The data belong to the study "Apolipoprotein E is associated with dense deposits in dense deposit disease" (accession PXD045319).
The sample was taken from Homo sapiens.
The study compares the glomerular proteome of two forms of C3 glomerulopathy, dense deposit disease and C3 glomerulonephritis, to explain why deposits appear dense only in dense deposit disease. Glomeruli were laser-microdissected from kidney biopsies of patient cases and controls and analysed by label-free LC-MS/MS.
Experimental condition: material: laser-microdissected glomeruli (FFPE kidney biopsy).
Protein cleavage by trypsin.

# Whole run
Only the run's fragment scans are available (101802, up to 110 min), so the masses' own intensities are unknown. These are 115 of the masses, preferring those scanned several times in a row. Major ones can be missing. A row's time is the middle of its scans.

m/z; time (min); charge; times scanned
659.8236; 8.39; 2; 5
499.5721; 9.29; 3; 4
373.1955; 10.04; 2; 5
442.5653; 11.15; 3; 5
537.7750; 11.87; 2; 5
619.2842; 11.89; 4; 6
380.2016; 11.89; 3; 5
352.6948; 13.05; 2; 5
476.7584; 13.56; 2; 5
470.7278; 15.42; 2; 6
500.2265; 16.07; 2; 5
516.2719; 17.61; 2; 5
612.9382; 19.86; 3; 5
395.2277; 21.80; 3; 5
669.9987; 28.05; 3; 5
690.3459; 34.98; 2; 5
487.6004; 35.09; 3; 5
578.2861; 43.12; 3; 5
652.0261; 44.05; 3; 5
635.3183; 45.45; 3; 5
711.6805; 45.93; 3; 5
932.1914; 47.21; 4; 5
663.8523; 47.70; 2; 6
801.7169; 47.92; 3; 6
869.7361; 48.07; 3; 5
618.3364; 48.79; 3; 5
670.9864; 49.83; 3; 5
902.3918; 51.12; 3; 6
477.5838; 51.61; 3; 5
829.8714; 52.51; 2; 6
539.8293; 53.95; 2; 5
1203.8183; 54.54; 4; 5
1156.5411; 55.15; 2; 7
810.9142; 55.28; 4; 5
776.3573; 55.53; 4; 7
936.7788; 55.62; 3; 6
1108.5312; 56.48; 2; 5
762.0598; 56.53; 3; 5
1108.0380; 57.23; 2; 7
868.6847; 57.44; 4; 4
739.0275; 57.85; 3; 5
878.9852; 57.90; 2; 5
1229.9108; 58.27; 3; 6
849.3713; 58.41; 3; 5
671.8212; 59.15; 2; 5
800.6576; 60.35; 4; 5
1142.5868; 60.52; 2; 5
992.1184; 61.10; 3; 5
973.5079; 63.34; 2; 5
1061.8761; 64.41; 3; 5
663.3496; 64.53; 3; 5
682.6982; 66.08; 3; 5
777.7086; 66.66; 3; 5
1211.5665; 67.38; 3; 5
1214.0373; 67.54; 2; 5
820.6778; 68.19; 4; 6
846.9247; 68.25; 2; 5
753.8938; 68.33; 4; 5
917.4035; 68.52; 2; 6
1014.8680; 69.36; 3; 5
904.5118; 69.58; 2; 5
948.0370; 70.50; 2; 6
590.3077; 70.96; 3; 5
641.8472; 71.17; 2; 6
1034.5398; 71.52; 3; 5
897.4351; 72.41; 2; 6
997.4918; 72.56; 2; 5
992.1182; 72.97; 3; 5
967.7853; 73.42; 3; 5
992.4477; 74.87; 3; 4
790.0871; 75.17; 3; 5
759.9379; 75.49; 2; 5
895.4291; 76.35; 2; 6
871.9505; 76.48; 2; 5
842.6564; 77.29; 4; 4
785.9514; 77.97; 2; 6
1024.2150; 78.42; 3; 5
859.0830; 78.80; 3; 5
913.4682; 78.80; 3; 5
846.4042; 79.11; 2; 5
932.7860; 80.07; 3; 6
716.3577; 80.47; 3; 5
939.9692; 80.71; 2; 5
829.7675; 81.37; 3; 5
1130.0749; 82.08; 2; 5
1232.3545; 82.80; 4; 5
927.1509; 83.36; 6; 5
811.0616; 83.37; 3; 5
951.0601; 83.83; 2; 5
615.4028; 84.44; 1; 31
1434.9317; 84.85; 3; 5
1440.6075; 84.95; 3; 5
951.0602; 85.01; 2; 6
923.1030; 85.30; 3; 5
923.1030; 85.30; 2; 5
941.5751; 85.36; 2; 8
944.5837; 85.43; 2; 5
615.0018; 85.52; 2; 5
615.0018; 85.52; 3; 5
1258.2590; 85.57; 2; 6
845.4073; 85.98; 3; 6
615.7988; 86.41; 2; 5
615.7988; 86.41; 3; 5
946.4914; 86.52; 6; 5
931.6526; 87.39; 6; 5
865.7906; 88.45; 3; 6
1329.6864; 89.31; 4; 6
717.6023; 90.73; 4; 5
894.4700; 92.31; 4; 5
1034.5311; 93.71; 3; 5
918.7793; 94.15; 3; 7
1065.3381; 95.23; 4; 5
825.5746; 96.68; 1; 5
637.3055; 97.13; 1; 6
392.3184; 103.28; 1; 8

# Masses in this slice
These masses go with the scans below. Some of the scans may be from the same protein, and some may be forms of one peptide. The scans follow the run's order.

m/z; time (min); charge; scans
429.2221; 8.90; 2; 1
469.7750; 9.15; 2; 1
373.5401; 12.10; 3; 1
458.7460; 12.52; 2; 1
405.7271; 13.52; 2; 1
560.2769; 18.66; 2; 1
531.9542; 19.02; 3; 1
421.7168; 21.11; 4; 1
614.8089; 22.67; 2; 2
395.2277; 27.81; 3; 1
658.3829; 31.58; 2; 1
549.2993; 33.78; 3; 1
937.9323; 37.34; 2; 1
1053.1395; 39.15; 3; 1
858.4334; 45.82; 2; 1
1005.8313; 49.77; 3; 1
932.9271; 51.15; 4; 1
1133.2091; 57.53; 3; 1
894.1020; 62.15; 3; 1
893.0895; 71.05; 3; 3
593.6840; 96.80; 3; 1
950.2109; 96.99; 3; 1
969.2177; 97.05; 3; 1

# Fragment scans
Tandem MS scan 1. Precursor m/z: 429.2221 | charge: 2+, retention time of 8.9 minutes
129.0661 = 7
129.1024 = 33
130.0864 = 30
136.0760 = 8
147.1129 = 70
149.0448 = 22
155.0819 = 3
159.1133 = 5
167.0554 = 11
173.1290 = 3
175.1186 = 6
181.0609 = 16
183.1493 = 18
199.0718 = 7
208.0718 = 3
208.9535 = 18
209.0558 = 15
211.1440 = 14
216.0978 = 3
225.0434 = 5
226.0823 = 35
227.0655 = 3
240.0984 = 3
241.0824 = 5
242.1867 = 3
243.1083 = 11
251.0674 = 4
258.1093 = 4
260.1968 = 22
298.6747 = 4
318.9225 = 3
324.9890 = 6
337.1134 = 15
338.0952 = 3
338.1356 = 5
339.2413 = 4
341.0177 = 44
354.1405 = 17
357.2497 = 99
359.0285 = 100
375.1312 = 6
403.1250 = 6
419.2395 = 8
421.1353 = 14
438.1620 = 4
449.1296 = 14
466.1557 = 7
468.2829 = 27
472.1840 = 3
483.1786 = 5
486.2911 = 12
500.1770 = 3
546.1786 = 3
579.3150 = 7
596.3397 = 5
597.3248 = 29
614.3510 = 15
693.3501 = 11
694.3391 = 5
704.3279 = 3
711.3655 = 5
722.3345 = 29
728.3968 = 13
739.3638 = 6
Assignment: ENQEPLK
Est. probability: 99%
Protein: Nestin (NES, P48681)
Assignments: 357.25 -> y3; 147.11 -> y1; 226.08 -> b2-H2O; 129.10 -> y1-H2O; 130.09 -> y1-NH3; 597.32 -> y5-NH3; 468.28 -> y4-H2O; 260.20 -> y2; 183.15 -> int(PL-CO); 354.14 -> b3-H2O; 614.35 -> y5; 211.14 -> int(PL); 728.40 -> y6; 486.29 -> y4; 243.11 -> int(NQ); 483.18 -> b4-H2O; 596.34 -> y5-H2O; 711.37 -> y6-NH3; 298.67 -> y5-H2O(2+); 258.11 -> int(QE); 339.24 -> y3-H2O; 242.19 -> y2-H2O; 240.10 -> int(QE-H2O); 227.07 -> b2-NH3; 216.10 -> a2

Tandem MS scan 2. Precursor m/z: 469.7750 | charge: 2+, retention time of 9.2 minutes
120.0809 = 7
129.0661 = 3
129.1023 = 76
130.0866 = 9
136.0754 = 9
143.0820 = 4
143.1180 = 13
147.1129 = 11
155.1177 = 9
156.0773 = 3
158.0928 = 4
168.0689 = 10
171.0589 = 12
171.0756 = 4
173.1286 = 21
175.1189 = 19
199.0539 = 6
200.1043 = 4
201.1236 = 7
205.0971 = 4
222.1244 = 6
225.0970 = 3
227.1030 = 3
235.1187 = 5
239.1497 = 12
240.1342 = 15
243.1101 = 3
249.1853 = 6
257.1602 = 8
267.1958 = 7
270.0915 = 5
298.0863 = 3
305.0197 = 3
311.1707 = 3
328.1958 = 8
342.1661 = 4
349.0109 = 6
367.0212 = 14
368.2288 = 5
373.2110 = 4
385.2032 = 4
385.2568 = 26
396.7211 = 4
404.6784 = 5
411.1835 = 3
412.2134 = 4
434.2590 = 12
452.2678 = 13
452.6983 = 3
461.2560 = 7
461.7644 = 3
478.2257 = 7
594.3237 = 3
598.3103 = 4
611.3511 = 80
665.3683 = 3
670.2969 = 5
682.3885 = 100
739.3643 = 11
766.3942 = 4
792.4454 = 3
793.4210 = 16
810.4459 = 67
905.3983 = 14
Assignment: KQAPEPLR
Est. probability: 99%
Protein: Nestin (NES, P48681)
Assignments: 682.39 -> y6; 611.35 -> y5; 810.45 -> y7; 385.26 -> y3; 175.12 -> y1; 793.42 -> y7-NH3; 240.13 -> b2-NH3; 239.15 -> b2-H2O; 257.16 -> b2; 328.20 -> b3; 461.26 -> parent-NH3(2+); 368.23 -> y3-NH3; 200.10 -> int(QA); 158.09 -> y1-NH3; 396.72 -> y7-H2O(2+); 311.17 -> b3-NH3; 227.10 -> int(PE); 594.32 -> y5-NH3

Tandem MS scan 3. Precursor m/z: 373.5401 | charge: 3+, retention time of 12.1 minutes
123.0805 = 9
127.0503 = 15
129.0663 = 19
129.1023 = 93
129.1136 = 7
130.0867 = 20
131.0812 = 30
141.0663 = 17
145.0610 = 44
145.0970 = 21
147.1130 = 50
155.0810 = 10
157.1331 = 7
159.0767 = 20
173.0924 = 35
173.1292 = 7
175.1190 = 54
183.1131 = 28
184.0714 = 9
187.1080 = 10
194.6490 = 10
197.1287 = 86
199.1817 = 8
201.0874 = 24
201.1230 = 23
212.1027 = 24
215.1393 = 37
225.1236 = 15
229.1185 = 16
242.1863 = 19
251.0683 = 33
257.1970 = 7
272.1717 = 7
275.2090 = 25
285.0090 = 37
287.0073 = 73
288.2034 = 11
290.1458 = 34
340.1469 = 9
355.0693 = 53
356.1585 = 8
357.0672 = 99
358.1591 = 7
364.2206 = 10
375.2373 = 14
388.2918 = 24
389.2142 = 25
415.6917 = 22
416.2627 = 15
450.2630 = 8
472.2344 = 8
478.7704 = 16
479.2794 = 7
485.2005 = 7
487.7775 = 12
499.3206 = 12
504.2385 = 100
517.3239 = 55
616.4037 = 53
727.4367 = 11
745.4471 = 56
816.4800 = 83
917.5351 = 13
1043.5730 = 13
Assignment: GSGTAEVELKK
Est. probability: 99%
Protein: Pyruvate kinase PKM (PKM, P14618)
Assignments: 129.10 -> y1-H2O; 816.48 -> y7; 745.45 -> y6; 616.40 -> y5; 147.11 -> y1; 145.06 -> b2; 275.21 -> y2; 388.29 -> y3; 130.09 -> y1-NH3; 478.77 -> y9-H2O(2+); 127.05 -> b2-H2O; 1043.57 -> y10-H2O; 917.54 -> y8; 499.32 -> y4-H2O; 487.78 -> y9(2+); 727.44 -> y6-H2O; 364.22 -> y6-H2O(2+); 194.65 -> y3(2+); 184.07 -> b3-H2O; 356.16 -> b5-H2O; 450.26 -> y8-H2O(2+); 358.16 -> int(EVE); 257.20 -> y2-H2O; 485.20 -> b6-H2O

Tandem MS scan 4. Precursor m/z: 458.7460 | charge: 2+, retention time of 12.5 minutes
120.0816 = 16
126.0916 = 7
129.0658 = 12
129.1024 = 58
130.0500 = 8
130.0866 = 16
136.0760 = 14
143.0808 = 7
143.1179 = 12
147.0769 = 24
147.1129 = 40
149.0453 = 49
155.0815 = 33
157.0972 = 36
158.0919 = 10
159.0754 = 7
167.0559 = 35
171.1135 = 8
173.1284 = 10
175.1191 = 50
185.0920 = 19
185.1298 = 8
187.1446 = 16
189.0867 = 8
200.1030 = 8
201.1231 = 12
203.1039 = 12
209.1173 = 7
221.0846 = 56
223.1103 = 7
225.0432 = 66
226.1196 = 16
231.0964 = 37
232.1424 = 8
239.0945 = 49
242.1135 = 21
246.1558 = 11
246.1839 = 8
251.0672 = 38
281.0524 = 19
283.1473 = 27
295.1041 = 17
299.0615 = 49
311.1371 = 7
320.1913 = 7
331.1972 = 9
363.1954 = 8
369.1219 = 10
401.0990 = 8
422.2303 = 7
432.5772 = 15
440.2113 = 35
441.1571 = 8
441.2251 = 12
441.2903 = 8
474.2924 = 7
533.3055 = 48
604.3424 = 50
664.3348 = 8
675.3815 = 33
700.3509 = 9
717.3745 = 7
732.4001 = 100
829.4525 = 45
Assignment: SPGAAGLTSR
Est. probability: 99%
Protein: HCLS1-binding protein 3 (HS1BP3, Q53T59)
Assignments: 732.40 -> y8; 604.34 -> y6; 175.12 -> y1; 533.31 -> y5; 829.45 -> y9; 157.10 -> a2; 675.38 -> y7; 242.11 -> b3; 185.09 -> b2; 226.12 -> int(PGA); 158.09 -> y1-NH3; 363.20 -> y3; 200.10 -> int(GAA)

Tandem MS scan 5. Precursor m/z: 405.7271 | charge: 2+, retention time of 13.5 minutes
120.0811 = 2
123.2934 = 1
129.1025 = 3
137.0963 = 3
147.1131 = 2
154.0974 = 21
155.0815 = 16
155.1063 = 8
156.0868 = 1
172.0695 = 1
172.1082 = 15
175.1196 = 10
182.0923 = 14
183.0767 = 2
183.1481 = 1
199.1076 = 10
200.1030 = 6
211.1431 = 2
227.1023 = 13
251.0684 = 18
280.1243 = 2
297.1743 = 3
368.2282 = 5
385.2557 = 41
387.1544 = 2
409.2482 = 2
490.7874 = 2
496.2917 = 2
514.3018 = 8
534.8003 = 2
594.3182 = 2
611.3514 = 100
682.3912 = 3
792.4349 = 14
Against scan 2, the neutral mass is about 128.10 Da lighter. The peaks in common include scan 2's y1, y3, y5 and y6. Shifted by that mass: scan 2's b3 to 200.10 (b2 here).
Assignment: QAPEPLR
Est. probability: 99%
Protein: Nestin (NES, P48681)
Assignments: 611.35 -> y5; 385.26 -> y3; 172.11 -> a2; 182.09 -> b2-H2O; 227.10 -> int(PE); 175.12 -> y1; 199.11 -> int(PE-CO); 514.30 -> y4; 200.10 -> b2; 368.23 -> y3-NH3; 682.39 -> y6; 297.17 -> y5-H2O(2+); 183.08 -> b2-NH3; 496.29 -> y4-H2O; 211.14 -> int(PL); 594.32 -> y5-NH3; 183.15 -> int(PL-CO)

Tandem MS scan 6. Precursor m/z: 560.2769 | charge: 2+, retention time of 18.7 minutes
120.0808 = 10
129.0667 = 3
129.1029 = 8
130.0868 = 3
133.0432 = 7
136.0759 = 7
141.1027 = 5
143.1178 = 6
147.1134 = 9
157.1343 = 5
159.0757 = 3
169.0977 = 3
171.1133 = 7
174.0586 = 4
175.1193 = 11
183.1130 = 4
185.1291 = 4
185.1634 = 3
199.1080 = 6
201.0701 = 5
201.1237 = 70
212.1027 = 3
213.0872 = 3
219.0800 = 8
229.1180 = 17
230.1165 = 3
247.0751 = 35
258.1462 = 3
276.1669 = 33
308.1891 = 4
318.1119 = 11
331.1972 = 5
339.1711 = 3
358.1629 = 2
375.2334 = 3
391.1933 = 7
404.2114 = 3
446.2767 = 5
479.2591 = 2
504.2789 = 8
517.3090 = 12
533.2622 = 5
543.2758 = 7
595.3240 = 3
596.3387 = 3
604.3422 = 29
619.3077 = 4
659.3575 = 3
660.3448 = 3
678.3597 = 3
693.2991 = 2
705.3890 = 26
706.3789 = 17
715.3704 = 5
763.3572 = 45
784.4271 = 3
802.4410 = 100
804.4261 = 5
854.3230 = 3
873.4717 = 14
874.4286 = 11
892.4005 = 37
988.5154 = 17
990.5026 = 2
Assignment: MDAPTSAAVTR
Est. probability: 99%
Protein: Aldo-keto reductase family 7 member A3 (AKR7A3, O95154) (or a close relative)
Assignments: 802.44 -> y8; 201.12 -> int(VT); 247.08 -> b2; 276.17 -> y2; 604.34 -> y6; 705.39 -> y7; 988.52 -> y10; 873.47 -> y9; 517.31 -> y5; 318.11 -> b3; 175.12 -> y1; 219.08 -> a2; 171.11 -> int(AV); 143.12 -> int(AV-CO); 199.11 -> int(PT); 141.10 -> int(AP-CO); 446.28 -> y4; 183.11 -> int(VT-H2O); 169.10 -> int(AP); 159.08 -> int(SA); 375.23 -> y3; 784.43 -> y8-H2O

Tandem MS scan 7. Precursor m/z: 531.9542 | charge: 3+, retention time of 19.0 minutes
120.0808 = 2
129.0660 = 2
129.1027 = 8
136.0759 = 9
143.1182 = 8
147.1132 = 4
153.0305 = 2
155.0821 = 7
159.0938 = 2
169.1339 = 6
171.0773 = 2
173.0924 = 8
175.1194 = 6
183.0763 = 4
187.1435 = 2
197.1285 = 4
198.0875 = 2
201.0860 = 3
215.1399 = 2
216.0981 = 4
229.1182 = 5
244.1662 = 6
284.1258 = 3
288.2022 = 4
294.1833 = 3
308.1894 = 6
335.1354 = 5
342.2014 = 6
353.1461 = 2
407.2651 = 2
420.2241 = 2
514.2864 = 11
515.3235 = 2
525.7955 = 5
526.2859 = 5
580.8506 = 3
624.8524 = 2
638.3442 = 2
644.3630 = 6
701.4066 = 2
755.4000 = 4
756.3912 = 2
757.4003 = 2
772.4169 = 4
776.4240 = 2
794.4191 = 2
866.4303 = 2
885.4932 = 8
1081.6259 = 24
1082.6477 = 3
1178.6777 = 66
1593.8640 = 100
Assignment: EATNPPVIQEEK(+14.02)PK
Est. probability: 70%
Could also be: EATNPPVIQEE(+14.02)KPK (confidence 20%)
Localization is not certain.
Protein: Protein disulfide-isomerase A3 (PDIA3, P30101)
Assignments (best match): 1178.68 -> y10; 1081.63 -> y9; 885.49 -> y7; 173.09 -> a2; 129.10 -> y1-H2O; 244.17 -> y2; 644.36 -> y5; 526.29 -> parent-NH3(3+); 755.40 -> y6-NH3; 772.42 -> y6; 147.11 -> y1; 183.08 -> b2-H2O; 201.09 -> b2; 294.18 -> int(PPV); 284.13 -> b3-H2O; 515.32 -> y4; 638.34 -> y11-NH3(2+); 407.27 -> int(PPVI)

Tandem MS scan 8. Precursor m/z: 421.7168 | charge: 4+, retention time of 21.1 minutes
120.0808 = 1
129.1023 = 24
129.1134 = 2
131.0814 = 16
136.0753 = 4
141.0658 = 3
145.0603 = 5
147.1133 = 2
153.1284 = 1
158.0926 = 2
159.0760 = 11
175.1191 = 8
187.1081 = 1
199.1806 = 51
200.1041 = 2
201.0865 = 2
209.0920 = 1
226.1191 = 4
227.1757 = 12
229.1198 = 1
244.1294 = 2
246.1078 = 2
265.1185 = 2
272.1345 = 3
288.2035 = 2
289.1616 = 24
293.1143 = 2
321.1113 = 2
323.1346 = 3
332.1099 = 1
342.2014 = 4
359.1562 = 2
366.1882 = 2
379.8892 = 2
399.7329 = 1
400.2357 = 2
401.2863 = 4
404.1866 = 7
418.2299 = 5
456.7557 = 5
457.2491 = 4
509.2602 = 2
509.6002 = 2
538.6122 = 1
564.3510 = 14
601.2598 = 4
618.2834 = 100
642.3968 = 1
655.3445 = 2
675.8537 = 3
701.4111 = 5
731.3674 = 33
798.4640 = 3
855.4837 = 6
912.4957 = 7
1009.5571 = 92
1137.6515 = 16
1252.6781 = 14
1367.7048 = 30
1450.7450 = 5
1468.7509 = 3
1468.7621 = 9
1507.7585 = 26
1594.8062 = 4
Assignment: ASGTN(+0.98)DKPGGPHYILR
Est. probability: 98%
Protein: Delta-1-pyrroline-5-carboxylate dehydrogenase, mitochondrial (ALDH4A1, P30038)
Assignments: 1009.56 -> y9; 199.18 -> int(IL-CO); 1367.70 -> y12; 1507.76 -> y14-H2O; 131.08 -> a2; 1137.65 -> y10; 564.35 -> y4; 1252.68 -> y11; 227.18 -> int(IL); 159.08 -> b2; 175.12 -> y1; 912.50 -> y8; 855.48 -> y7; 1450.75 -> y13-H2O; 701.41 -> y5; 456.76 -> y8(2+); 418.23 -> y11(3+); 145.06 -> int(SG); 136.08 -> Imm-Y; 1594.81 -> y15-H2O; 401.29 -> y3; 141.07 -> b2-H2O; 798.46 -> y6; 1468.75 -> y13; 288.20 -> y2; 158.09 -> y1-NH3; 246.11 -> int(SGT); 509.26 -> y14(3+); 129.11 -> Imm-R; 359.16 -> int(N(+0.98)DK); 379.89 -> y10(3+); 244.13 -> int(DK); 332.11 -> int(TN(+0.98)D); 399.73 -> y6(2+)

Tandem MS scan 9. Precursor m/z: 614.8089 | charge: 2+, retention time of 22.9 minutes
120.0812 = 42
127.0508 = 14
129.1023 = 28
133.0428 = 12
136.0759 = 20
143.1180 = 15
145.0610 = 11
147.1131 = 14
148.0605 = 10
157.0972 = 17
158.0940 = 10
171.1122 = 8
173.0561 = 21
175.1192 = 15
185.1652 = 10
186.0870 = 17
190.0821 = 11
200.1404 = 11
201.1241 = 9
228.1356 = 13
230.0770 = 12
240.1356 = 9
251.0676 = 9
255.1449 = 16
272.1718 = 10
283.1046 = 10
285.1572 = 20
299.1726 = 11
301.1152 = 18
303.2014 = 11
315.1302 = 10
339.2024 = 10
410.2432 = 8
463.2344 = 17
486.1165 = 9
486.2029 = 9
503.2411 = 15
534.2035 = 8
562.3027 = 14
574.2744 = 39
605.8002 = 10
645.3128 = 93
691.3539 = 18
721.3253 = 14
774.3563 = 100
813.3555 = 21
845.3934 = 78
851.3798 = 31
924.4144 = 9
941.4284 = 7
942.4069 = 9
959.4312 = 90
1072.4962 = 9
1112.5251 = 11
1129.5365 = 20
Assignment: VGLNAQ(+0.98)AAC(+57.02)APR
Est. probability: 99%
Protein: Nestin (NES, P48681)
Assignments: 774.36 -> y7; 645.31 -> y6; 959.43 -> y9; 845.39 -> y8; 574.27 -> y5; 129.10 -> a2; 285.16 -> int(GLN); 1129.54 -> y11; 157.10 -> b2; 186.09 -> int(NA); 255.14 -> y2-NH3; 175.12 -> y1; 143.12 -> int(GL-CO); 503.24 -> y4; 228.14 -> int(LN); 133.04 -> Imm-C(cam); 299.17 -> int(LNA); 1112.53 -> y11-NH3; 200.14 -> int(LN-CO); 272.17 -> y2; 315.13 -> int(NAQ(+0.98)); 605.80 -> parent-H2O(2+); 158.09 -> y1-NH3; 942.41 -> y9-NH3; 171.11 -> int(GL)

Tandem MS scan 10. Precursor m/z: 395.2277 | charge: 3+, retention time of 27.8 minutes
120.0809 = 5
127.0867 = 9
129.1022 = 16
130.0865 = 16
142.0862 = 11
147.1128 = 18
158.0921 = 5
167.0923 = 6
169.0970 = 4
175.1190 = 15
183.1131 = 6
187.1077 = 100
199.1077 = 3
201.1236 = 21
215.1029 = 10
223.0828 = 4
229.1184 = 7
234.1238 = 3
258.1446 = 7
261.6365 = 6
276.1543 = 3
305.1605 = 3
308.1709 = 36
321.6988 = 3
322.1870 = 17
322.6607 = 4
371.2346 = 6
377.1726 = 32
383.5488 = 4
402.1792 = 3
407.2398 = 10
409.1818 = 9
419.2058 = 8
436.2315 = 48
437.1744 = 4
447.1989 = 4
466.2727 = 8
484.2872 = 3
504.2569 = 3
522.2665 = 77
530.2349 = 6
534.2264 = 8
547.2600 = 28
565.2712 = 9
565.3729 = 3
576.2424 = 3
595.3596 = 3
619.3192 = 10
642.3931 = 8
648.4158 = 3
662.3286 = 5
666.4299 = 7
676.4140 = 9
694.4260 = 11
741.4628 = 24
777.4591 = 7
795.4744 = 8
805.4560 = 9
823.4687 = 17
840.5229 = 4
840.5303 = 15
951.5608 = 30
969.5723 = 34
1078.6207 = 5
Assignment: DVEVVRPLEK
Est. probability: 99%
Protein: Nestin (NES, P48681)
Assignments: 187.11 -> a2; 969.57 -> y8; 951.56 -> y8-H2O; 741.46 -> y6; 147.11 -> y1; 129.10 -> y1-H2O; 130.09 -> y1-NH3; 840.53 -> y7; 215.10 -> b2; 642.39 -> y5; 258.14 -> y2-H2O; 371.23 -> y6(2+); 321.70 -> y5(2+); 276.15 -> y2; 484.29 -> int(EVVR)

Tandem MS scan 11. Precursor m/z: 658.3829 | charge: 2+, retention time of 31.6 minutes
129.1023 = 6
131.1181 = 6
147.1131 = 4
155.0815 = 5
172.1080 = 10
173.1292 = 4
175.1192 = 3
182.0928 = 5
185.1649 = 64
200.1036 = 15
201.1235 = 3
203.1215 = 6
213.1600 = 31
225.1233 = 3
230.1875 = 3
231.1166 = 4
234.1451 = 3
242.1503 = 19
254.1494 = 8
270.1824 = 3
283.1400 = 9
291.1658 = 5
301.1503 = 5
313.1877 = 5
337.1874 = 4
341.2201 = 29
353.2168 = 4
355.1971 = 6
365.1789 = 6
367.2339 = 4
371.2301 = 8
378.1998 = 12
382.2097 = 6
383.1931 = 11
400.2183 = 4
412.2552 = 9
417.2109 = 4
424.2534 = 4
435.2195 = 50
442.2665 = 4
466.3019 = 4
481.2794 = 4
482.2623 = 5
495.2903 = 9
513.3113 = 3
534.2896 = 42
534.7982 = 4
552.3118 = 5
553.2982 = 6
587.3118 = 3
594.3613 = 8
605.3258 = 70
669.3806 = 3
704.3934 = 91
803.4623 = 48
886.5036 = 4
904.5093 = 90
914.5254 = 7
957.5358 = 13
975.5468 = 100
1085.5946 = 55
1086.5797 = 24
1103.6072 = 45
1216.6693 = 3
Assignment: VLQATVVAVGSGSK
Est. probability: 99%
Protein: 10 kDa heat shock protein, mitochondrial (HSPE1, P61604)
Assignments: 975.55 -> y11; 704.39 -> y8; 904.51 -> y10; 605.33 -> y7; 185.16 -> a2; 1085.59 -> y12-H2O; 435.22 -> y5; 803.46 -> y9; 1103.61 -> y12; 534.29 -> y6; 213.16 -> b2; 341.22 -> b3; 1086.58 -> y12-NH3; 242.15 -> int(LQ); 200.10 -> int(QA); 957.54 -> y11-H2O; 378.20 -> y4; 172.11 -> int(QA-CO); 495.29 -> b5-H2O; 283.14 -> int(QAT-H2O); 412.26 -> b4; 371.23 -> int(ATVV); 594.36 -> b6-H2O; 129.10 -> y1-H2O; 552.31 -> y12(2+); 291.17 -> y3; 301.15 -> int(QAT); 313.19 -> int(LQA); 147.11 -> y1; 886.50 -> y10-H2O; 400.22 -> int(QATV); 173.13 -> int(TV-CO); 417.21 -> y5-H2O; 201.12 -> int(TV); 270.18 -> int(VVA); 234.15 -> y2; 587.31 -> y7-H2O

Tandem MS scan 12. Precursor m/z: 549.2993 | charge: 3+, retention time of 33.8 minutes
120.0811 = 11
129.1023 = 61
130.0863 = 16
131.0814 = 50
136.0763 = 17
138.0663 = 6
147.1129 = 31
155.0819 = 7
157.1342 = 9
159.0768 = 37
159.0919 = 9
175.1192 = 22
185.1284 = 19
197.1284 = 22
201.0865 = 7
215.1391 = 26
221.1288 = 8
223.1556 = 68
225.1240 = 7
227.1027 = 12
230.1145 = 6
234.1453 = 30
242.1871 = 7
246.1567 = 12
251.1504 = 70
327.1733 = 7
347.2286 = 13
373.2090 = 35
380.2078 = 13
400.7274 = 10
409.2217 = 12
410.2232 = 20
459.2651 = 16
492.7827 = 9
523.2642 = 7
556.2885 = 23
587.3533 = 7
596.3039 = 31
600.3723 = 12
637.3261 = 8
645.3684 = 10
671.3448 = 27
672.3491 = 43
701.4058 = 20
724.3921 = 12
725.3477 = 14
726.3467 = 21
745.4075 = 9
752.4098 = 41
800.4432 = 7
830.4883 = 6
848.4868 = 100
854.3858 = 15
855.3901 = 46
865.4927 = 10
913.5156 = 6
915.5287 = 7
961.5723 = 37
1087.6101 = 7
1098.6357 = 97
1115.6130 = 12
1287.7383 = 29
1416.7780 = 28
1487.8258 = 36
Assignment: SAAETVTK(+14.02)GGIMLPEK
Est. probability: 35%
Protein: 10 kDa heat shock protein, mitochondrial (HSPE1, P61604), if the peptide is right
Assignments: 129.10 -> y1-H2O; 131.08 -> a2; 159.08 -> b2; 1487.83 -> y14; 373.21 -> y3; 147.11 -> y1; 1287.74 -> y12; 1416.78 -> y13; 130.09 -> y1-NH3; 1087.61 -> y10; 230.11 -> b3

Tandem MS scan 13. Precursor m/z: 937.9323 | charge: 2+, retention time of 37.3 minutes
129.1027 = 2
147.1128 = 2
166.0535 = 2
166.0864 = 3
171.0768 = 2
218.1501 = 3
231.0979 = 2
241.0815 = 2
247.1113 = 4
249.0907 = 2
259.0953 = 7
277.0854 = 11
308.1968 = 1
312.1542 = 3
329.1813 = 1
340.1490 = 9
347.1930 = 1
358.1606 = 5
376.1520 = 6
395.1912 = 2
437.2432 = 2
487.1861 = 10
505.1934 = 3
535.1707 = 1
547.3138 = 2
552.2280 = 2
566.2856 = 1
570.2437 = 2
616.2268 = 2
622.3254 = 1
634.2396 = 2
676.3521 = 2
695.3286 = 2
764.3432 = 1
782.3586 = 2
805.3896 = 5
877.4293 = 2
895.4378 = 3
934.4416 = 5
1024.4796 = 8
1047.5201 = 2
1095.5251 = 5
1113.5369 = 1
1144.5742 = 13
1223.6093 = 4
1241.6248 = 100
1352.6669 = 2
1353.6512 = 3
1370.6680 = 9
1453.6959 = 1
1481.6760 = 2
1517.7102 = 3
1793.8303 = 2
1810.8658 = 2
Assignment: EEVM(+15.99)EPPLEEESLEAK
Est. probability: 99%
Protein: Nestin (NES, P48681)
Assignments: 1241.62 -> y11; 1144.57 -> y10; 277.09 -> int(M(+15.99)E); 487.19 -> b4-H2O; 1370.67 -> y12; 340.15 -> b3-H2O; 259.10 -> b2; 376.15 -> int(EVM(+15.99)); 934.44 -> y8; 805.39 -> y7; 358.16 -> b3; 1223.61 -> y11-H2O; 247.11 -> int(VM(+15.99)); 218.15 -> y2; 505.19 -> b4; 1517.71 -> y13; 1353.65 -> y12-NH3; 1047.52 -> y9; 1352.67 -> y12-H2O; 547.31 -> y5; 695.33 -> int(PPLEEE); 634.24 -> b5; 616.23 -> b5-H2O; 676.35 -> y6; 570.24 -> b5-CH4SO; 147.11 -> y1; 241.08 -> b2-H2O; 231.10 -> a2; 877.43 -> b8-CH4SO; 437.24 -> int(EPPL); 129.10 -> y1-H2O; 249.09 -> int(M(+15.99)E-CO); 764.34 -> b7-CH4SO; 566.29 -> int(PPLEE); 347.19 -> y3; 308.20 -> int(PPL); 329.18 -> y3-H2O

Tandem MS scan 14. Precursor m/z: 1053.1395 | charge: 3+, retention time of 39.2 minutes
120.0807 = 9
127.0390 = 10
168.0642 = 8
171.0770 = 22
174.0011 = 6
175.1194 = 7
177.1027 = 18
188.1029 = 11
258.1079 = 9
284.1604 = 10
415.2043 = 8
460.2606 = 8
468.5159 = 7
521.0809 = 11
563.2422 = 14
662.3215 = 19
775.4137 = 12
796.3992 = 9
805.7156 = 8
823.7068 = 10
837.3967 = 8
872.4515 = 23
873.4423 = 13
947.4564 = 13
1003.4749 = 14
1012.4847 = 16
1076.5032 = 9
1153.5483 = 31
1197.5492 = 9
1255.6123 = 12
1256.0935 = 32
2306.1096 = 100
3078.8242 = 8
Assignment: SQHVNGGVMN(+0.98)GLEQSEEVGQGM(+15.99)PLVSEGDR
Est. probability: 25%
Could also be: SQHVN(+0.98)GGVMNGLEQSEEVGQGM(+15.99)PLVSEGDR (confidence 25%)
Protein: Nestin (NES, P48681), if the peptide is right
Assignments (best match): 872.45 -> y8; 662.32 -> y6; 563.24 -> y5; 188.10 -> a2; 1076.50 -> y10; 175.12 -> y1

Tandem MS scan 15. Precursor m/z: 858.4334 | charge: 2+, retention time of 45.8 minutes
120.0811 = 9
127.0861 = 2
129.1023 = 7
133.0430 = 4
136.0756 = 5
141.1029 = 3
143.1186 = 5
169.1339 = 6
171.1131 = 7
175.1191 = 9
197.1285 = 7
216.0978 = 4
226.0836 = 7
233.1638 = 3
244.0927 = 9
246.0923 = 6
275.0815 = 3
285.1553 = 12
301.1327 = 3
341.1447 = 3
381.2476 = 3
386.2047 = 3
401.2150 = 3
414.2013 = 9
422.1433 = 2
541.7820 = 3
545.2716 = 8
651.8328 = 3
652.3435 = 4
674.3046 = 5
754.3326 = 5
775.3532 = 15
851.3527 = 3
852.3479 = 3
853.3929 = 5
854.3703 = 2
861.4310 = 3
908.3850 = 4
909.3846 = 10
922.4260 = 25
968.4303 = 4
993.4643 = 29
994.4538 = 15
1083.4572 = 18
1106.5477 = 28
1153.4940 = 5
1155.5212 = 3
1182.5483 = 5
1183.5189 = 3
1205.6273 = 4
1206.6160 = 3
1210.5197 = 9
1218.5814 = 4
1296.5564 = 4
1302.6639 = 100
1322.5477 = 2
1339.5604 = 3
Assignment: VANEPVLAFTQ(+0.98)GSPER
Est. probability: 99%
Protein: Delta-1-pyrroline-5-carboxylate dehydrogenase, mitochondrial (ALDH4A1, P30038)
Assignments: 1302.66 -> y12; 993.46 -> y9; 1106.55 -> y10; 922.43 -> y8; 775.35 -> y7; 285.16 -> b3; 414.20 -> b4; 120.08 -> Imm-F; 244.09 -> int(NE); 175.12 -> y1; 545.27 -> y5; 197.13 -> int(PV); 171.11 -> b2; 226.08 -> int(NE-H2O); 169.13 -> int(PV-CO); 143.12 -> a2; 674.30 -> y6; 1205.63 -> y11; 216.10 -> int(NE-CO); 401.22 -> y3; 341.14 -> int(NEP); 386.20 -> a4; 651.83 -> y12(2+); 381.25 -> int(PVLA)

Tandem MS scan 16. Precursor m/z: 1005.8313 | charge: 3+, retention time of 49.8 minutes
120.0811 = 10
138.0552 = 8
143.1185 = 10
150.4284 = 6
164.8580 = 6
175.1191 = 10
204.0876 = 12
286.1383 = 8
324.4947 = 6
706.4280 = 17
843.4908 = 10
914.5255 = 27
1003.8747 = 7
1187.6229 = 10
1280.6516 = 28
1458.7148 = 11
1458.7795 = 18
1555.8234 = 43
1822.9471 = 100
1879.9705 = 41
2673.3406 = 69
Assignment: GLDGP(+15.99)P(+15.99)GPDGLQGPP(+15.99)GPP(+15.99)GTSSVAHGFLITR
Est. probability: 30%
Protein: Collagen alpha-5(IV) chain (COL4A5, P29400), if the peptide is right
Assignments: 1822.95 -> y18; 2673.34 -> y27; 1555.82 -> y15; 1879.97 -> y19; 1280.65 -> y26(2+); 914.53 -> y8; 1458.78 -> y14; 706.43 -> y6; 175.12 -> y1; 843.49 -> y7; 143.12 -> a2; 120.08 -> Imm-F; 286.14 -> b3

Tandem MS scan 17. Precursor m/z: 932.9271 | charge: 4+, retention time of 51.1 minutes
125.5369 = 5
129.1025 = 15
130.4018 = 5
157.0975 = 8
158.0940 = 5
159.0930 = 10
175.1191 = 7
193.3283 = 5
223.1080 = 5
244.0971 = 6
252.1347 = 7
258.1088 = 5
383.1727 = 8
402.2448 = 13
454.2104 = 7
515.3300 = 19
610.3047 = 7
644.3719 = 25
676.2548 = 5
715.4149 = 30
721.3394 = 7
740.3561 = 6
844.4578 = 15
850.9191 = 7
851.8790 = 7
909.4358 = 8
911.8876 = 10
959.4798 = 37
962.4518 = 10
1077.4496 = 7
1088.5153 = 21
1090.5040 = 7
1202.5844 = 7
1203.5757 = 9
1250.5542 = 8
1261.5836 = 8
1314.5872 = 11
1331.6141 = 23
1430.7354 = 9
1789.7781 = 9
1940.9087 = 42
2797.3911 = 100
Assignment: WEDTVEKDQELAQESPPGMAGVENEDEAELNLR
Est. probability: 90%
Protein: Nestin (NES, P48681)
Assignments: 1940.91 -> y18; 959.48 -> y8; 715.41 -> y6; 644.37 -> y5; 1331.61 -> y11; 1088.52 -> y9; 515.33 -> y4; 129.10 -> int(GV-CO); 844.46 -> y7; 402.24 -> y3; 1314.59 -> y11-NH3; 962.45 -> y18-NH3(2+); 159.09 -> Imm-W; 157.10 -> int(GV); 383.17 -> int(PPGM); 1202.58 -> y10; 175.12 -> y1; 454.21 -> int(PPGMA); 252.13 -> int(PPG); 1077.45 -> b19-NH3(2+); 158.09 -> y1-NH3; 258.11 -> int(QE)

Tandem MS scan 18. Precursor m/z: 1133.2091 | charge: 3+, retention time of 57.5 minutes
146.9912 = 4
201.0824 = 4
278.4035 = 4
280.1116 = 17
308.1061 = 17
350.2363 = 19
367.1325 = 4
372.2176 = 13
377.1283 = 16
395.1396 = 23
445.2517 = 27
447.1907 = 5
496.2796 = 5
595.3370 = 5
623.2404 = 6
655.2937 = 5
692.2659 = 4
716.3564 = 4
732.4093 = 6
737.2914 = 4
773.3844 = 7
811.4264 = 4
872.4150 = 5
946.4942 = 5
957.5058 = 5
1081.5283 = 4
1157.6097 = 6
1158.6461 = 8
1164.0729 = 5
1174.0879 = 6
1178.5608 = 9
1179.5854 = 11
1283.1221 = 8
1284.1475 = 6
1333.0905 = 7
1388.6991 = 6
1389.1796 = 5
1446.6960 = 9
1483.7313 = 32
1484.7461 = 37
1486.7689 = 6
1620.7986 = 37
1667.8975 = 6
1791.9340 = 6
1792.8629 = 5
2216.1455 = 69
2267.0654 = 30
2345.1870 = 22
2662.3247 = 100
Assignment: C(+57.02)FSIDNPGYEPEVVAVHPGGDTVAIGGVDGNVR
Est. probability: 90%
Protein: WD repeat-containing protein 1 (WDR1, O75083)
Assignments: 1620.80 -> y17; 1484.75 -> y16 iso1; 1483.73 -> y16; 445.25 -> y4; 395.14 -> b3; 280.11 -> a2; 308.11 -> b2; 377.13 -> b3-H2O; 1333.09 -> b26-NH3(2+); 773.38 -> y8; 623.24 -> b5; 1157.61 -> y12; 957.51 -> y10; 595.34 -> int(PEVVAV); 1164.07 -> y24-NH3(2+); 737.29 -> b6; 716.36 -> y7

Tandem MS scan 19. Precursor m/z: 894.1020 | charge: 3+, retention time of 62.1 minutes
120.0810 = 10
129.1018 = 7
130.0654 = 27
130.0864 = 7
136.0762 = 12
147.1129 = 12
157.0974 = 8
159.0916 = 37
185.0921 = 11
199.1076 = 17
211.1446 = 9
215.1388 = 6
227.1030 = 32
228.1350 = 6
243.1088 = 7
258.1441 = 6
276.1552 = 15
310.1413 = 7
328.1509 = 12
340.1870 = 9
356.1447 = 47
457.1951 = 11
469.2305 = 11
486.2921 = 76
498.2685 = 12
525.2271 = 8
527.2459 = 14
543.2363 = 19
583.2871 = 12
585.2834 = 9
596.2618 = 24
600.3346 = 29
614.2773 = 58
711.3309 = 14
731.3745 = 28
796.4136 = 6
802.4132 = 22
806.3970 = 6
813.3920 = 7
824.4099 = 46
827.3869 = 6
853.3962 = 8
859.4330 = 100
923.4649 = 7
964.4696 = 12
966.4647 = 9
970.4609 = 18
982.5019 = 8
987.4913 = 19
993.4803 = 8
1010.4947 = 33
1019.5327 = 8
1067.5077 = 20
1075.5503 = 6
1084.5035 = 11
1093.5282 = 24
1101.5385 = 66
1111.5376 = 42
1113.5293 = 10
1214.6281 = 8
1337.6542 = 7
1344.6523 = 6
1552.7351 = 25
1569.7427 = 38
Assignment: SPETQAPLWTPEEINQGAMNPLEK
Est. probability: 99%
Protein: Nestin (NES, P48681)
Assignments: 859.43 -> y8; 486.29 -> y4; 1101.54 -> y10; 614.28 -> b6; 356.14 -> int(PEE); 824.41 -> b8; 1111.54 -> b10; 1569.74 -> y14; 159.09 -> Imm-W; 1010.49 -> b9; 227.10 -> int(PE); 600.33 -> y5; 731.37 -> y6; 1552.74 -> y14-NH3; 1093.53 -> b10-H2O; 596.26 -> b6-H2O; 802.41 -> y7; 987.49 -> y9; 543.24 -> b5; 970.46 -> y9-NH3; 199.11 -> int(TP); 276.16 -> y2; 527.25 -> int(PETQA); 711.33 -> b7; 328.15 -> int(PET); 147.11 -> y1; 498.27 -> int(PLWT); 469.23 -> int(PEEI); 185.09 -> b2; 1084.50 -> y10-NH3; 457.20 -> int(TPEE); 211.14 -> int(PL); 340.19 -> int(PLE); 1214.63 -> y11; 157.10 -> a2; 525.23 -> b5-H2O; 982.50 -> a9; 129.10 -> y1-H2O; 243.11 -> int(NQ); 130.09 -> y1-NH3; 310.14 -> int(PET-H2O); 228.14 -> int(IN); 796.41 -> a8; 806.40 -> b8-H2O; 827.39 -> y15-NH3(2+); 258.14 -> y2-H2O

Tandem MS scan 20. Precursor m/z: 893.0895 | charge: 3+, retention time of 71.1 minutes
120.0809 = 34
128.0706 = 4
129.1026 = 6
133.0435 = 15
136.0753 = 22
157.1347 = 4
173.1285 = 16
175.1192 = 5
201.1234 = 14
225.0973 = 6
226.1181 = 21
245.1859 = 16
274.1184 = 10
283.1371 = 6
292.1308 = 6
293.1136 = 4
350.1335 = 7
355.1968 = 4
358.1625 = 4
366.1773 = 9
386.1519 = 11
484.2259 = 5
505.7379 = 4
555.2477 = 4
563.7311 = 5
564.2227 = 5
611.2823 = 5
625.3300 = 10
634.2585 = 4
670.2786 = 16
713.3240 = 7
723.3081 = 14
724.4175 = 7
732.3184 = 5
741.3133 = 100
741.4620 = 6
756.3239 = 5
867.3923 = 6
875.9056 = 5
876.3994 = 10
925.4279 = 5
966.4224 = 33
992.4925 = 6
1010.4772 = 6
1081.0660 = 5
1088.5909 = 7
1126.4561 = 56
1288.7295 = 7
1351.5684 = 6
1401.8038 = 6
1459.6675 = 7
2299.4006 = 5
Assignment: HSQTTDAPQC(+57.02)PQGTLQVYEGFSLL
Est. probability: 90%
Protein: Collagen alpha-5(IV) chain (COL4A5, P29400)
Assignments: 741.31 -> b7; 1126.46 -> b10; 120.08 -> Imm-F; 966.42 -> b9; 136.08 -> Imm-Y; 226.12 -> int(PQ); 173.13 -> int(SL-CO); 670.28 -> b6; 245.19 -> y2; 133.04 -> Imm-C(cam); 723.31 -> b7-H2O; 201.12 -> int(SL); 274.12 -> int(GFS-H2O); 625.33 -> int(PQGTLQ); 350.13 -> int(YEG); 713.32 -> a7; 1351.57 -> b12; 283.14 -> int(PQG); 225.10 -> b2; 292.13 -> int(GFS); 925.43 -> b17(2+); 563.73 -> b10(2+); 293.11 -> int(YE); 555.25 -> b5

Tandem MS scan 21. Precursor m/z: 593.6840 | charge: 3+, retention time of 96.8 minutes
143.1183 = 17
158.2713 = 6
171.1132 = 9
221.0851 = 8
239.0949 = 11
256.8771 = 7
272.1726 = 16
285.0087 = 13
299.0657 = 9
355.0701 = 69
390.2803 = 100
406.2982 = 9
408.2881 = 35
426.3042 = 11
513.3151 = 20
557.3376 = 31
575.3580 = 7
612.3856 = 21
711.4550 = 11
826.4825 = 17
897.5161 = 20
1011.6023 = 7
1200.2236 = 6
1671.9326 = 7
Assignment: GLDTVVALLADVVLQPR
Est. probability: 90%
Protein: Mitochondrial-processing peptidase subunit alpha (PMPCA, Q10713)
Assignments: 612.39 -> y5; 513.32 -> y4; 897.52 -> y8; 143.12 -> a2; 826.48 -> y7; 272.17 -> y2; 711.46 -> y6; 171.11 -> b2

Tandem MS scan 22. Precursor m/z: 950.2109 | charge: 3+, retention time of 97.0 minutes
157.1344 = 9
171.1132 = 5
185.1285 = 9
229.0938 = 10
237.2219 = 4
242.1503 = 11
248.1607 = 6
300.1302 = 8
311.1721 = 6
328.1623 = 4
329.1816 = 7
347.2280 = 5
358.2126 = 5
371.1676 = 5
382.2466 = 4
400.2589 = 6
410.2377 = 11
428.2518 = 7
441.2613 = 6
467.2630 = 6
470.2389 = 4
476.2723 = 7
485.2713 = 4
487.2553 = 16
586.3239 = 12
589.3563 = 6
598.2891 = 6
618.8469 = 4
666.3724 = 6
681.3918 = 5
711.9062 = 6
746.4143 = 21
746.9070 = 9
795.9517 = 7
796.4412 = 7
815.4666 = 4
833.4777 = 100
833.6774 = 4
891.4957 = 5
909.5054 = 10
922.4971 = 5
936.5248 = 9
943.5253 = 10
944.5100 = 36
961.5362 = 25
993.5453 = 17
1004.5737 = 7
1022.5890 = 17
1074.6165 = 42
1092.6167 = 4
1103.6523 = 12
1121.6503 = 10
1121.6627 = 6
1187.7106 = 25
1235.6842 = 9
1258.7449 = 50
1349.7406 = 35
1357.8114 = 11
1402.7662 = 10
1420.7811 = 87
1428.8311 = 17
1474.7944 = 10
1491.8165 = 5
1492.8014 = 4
Assignment: ALGSVGPVDLLVNNAAVALLQPFLEVTK
Est. probability: 99%
Protein: L-xylulose reductase (DCXR, Q7Z4W1)
Assignments: 833.48 -> y7; 1420.78 -> b15; 1258.74 -> y11; 1074.62 -> y9; 944.51 -> y8-NH3; 1349.74 -> b14; 1187.71 -> y10; 961.54 -> y8; 1022.59 -> b11; 487.26 -> int(PFLE); 586.32 -> int(PFLEV); 1103.65 -> b12-H2O; 410.24 -> b5-H2O; 242.15 -> b3; 1357.81 -> y12; 909.51 -> b10; 943.53 -> y8-H2O; 1474.79 -> b16-NH3; 1402.77 -> b15-H2O; 229.09 -> int(NN); 1121.65 -> b12; 157.13 -> a2; 185.13 -> b2; 300.13 -> int(NNA); 476.27 -> y4; 329.18 -> b4; 1004.57 -> b11-H2O; 428.25 -> b5; 589.36 -> y5; 248.16 -> y2; 311.17 -> b4-H2O; 400.26 -> a5; 467.26 -> b6-H2O; 1491.82 -> b16; 358.21 -> int(PFL); 891.50 -> b10-H2O; 171.11 -> int(LG); 371.17 -> int(NNAA); 681.39 -> b8; 347.23 -> y3; 485.27 -> b6; 328.16 -> int(VNN); 815.47 -> y7-H2O

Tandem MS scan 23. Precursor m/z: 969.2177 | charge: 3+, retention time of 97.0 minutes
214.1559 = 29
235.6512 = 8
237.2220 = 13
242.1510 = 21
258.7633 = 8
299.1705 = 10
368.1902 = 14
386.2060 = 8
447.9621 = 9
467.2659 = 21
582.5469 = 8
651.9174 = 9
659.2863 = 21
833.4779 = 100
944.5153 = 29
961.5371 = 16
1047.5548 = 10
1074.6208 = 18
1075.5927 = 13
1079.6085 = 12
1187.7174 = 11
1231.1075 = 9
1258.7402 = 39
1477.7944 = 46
Assignment: (+57.02)-ALGSVGPVDLLVNNAAVALLQPFLEVTK
Est. probability: 40%
Protein: L-xylulose reductase (DCXR, Q7Z4W1), if the peptide is right
Assignments: 833.48 -> y7; 1477.79 -> b15; 1258.74 -> y11; 214.16 -> a2; 944.52 -> y8-NH3; 467.27 -> b5-H2O; 242.15 -> b2; 1074.62 -> y9; 961.54 -> y8; 368.19 -> b4-H2O; 1079.61 -> b11; 1187.72 -> y10; 299.17 -> b3; 386.21 -> b4

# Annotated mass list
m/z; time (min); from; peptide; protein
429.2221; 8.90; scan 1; ENQEPLK; NES
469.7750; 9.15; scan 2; KQAPEPLR; NES
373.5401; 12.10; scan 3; GSGTAEVELKK; PKM
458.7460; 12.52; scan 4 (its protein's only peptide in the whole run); SPGAAGLTSR; HS1BP3 (rests on one peptide)
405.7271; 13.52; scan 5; QAPEPLR; NES
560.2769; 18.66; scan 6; MDAPTSAAVTR; AKR7A3 (or a close relative)
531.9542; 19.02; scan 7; EATNPPVIQEEK(+14.02)PK (site uncertain); PDIA3
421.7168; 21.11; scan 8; ASGTN(+0.98)DKPGGPHYILR; ALDH4A1
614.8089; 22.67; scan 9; VGLNAQ(+0.98)AAC(+57.02)APR; NES
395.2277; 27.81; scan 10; DVEVVRPLEK; NES
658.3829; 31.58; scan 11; VLQATVVAVGSGSK; HSPE1
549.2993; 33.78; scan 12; SAAETVTK(+14.02)GGIMLPEK (only a guess); HSPE1, if the peptide is right
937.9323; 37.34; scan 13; EEVM(+15.99)EPPLEEESLEAK; NES
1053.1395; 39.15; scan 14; SQHVNGGVMN(+0.98)GLEQSEEVGQGM(+15.99)PLVSEGDR (only a guess); NES, if the peptide is right
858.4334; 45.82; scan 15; VANEPVLAFTQ(+0.98)GSPER; ALDH4A1
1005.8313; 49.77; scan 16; GLDGP(+15.99)P(+15.99)GPDGLQGPP(+15.99)GPP(+15.99)GTSSVAHGFLITR (only a guess); COL4A5, if the peptide is right
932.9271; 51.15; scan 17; WEDTVEKDQELAQESPPGMAGVENEDEAELNLR; NES
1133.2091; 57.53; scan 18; C(+57.02)FSIDNPGYEPEVVAVHPGGDTVAIGGVDGNVR; WDR1
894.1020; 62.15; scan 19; SPETQAPLWTPEEINQGAMNPLEK; NES
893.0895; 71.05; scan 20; HSQTTDAPQC(+57.02)PQGTLQVYEGFSLL; COL4A5
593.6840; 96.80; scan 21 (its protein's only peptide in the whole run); GLDTVVALLADVVLQPR; PMPCA (rests on one peptide)
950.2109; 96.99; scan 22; ALGSVGPVDLLVNNAAVALLQPFLEVTK; DCXR
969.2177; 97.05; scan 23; (+57.02)-ALGSVGPVDLLVNNAAVALLQPFLEVTK (only a guess); DCXR, if the peptide is right

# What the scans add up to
- Scans 1, 2, 5, 9, 10, 13, 17 and 19: 8 peptides of Nestin (NES, P48681). These scans cover residues 149-160, 422-429, 599-608, 717-723, 842-865, 951-983 and 1117-1132 of its 1621 residues. Scan 14 may belong here too.
- Scans 8 and 15: 2 peptides of Delta-1-pyrroline-5-carboxylate dehydrogenase, mitochondrial (ALDH4A1, P30038). These scans cover residues 32-47 and 525-540 of its 563 residues.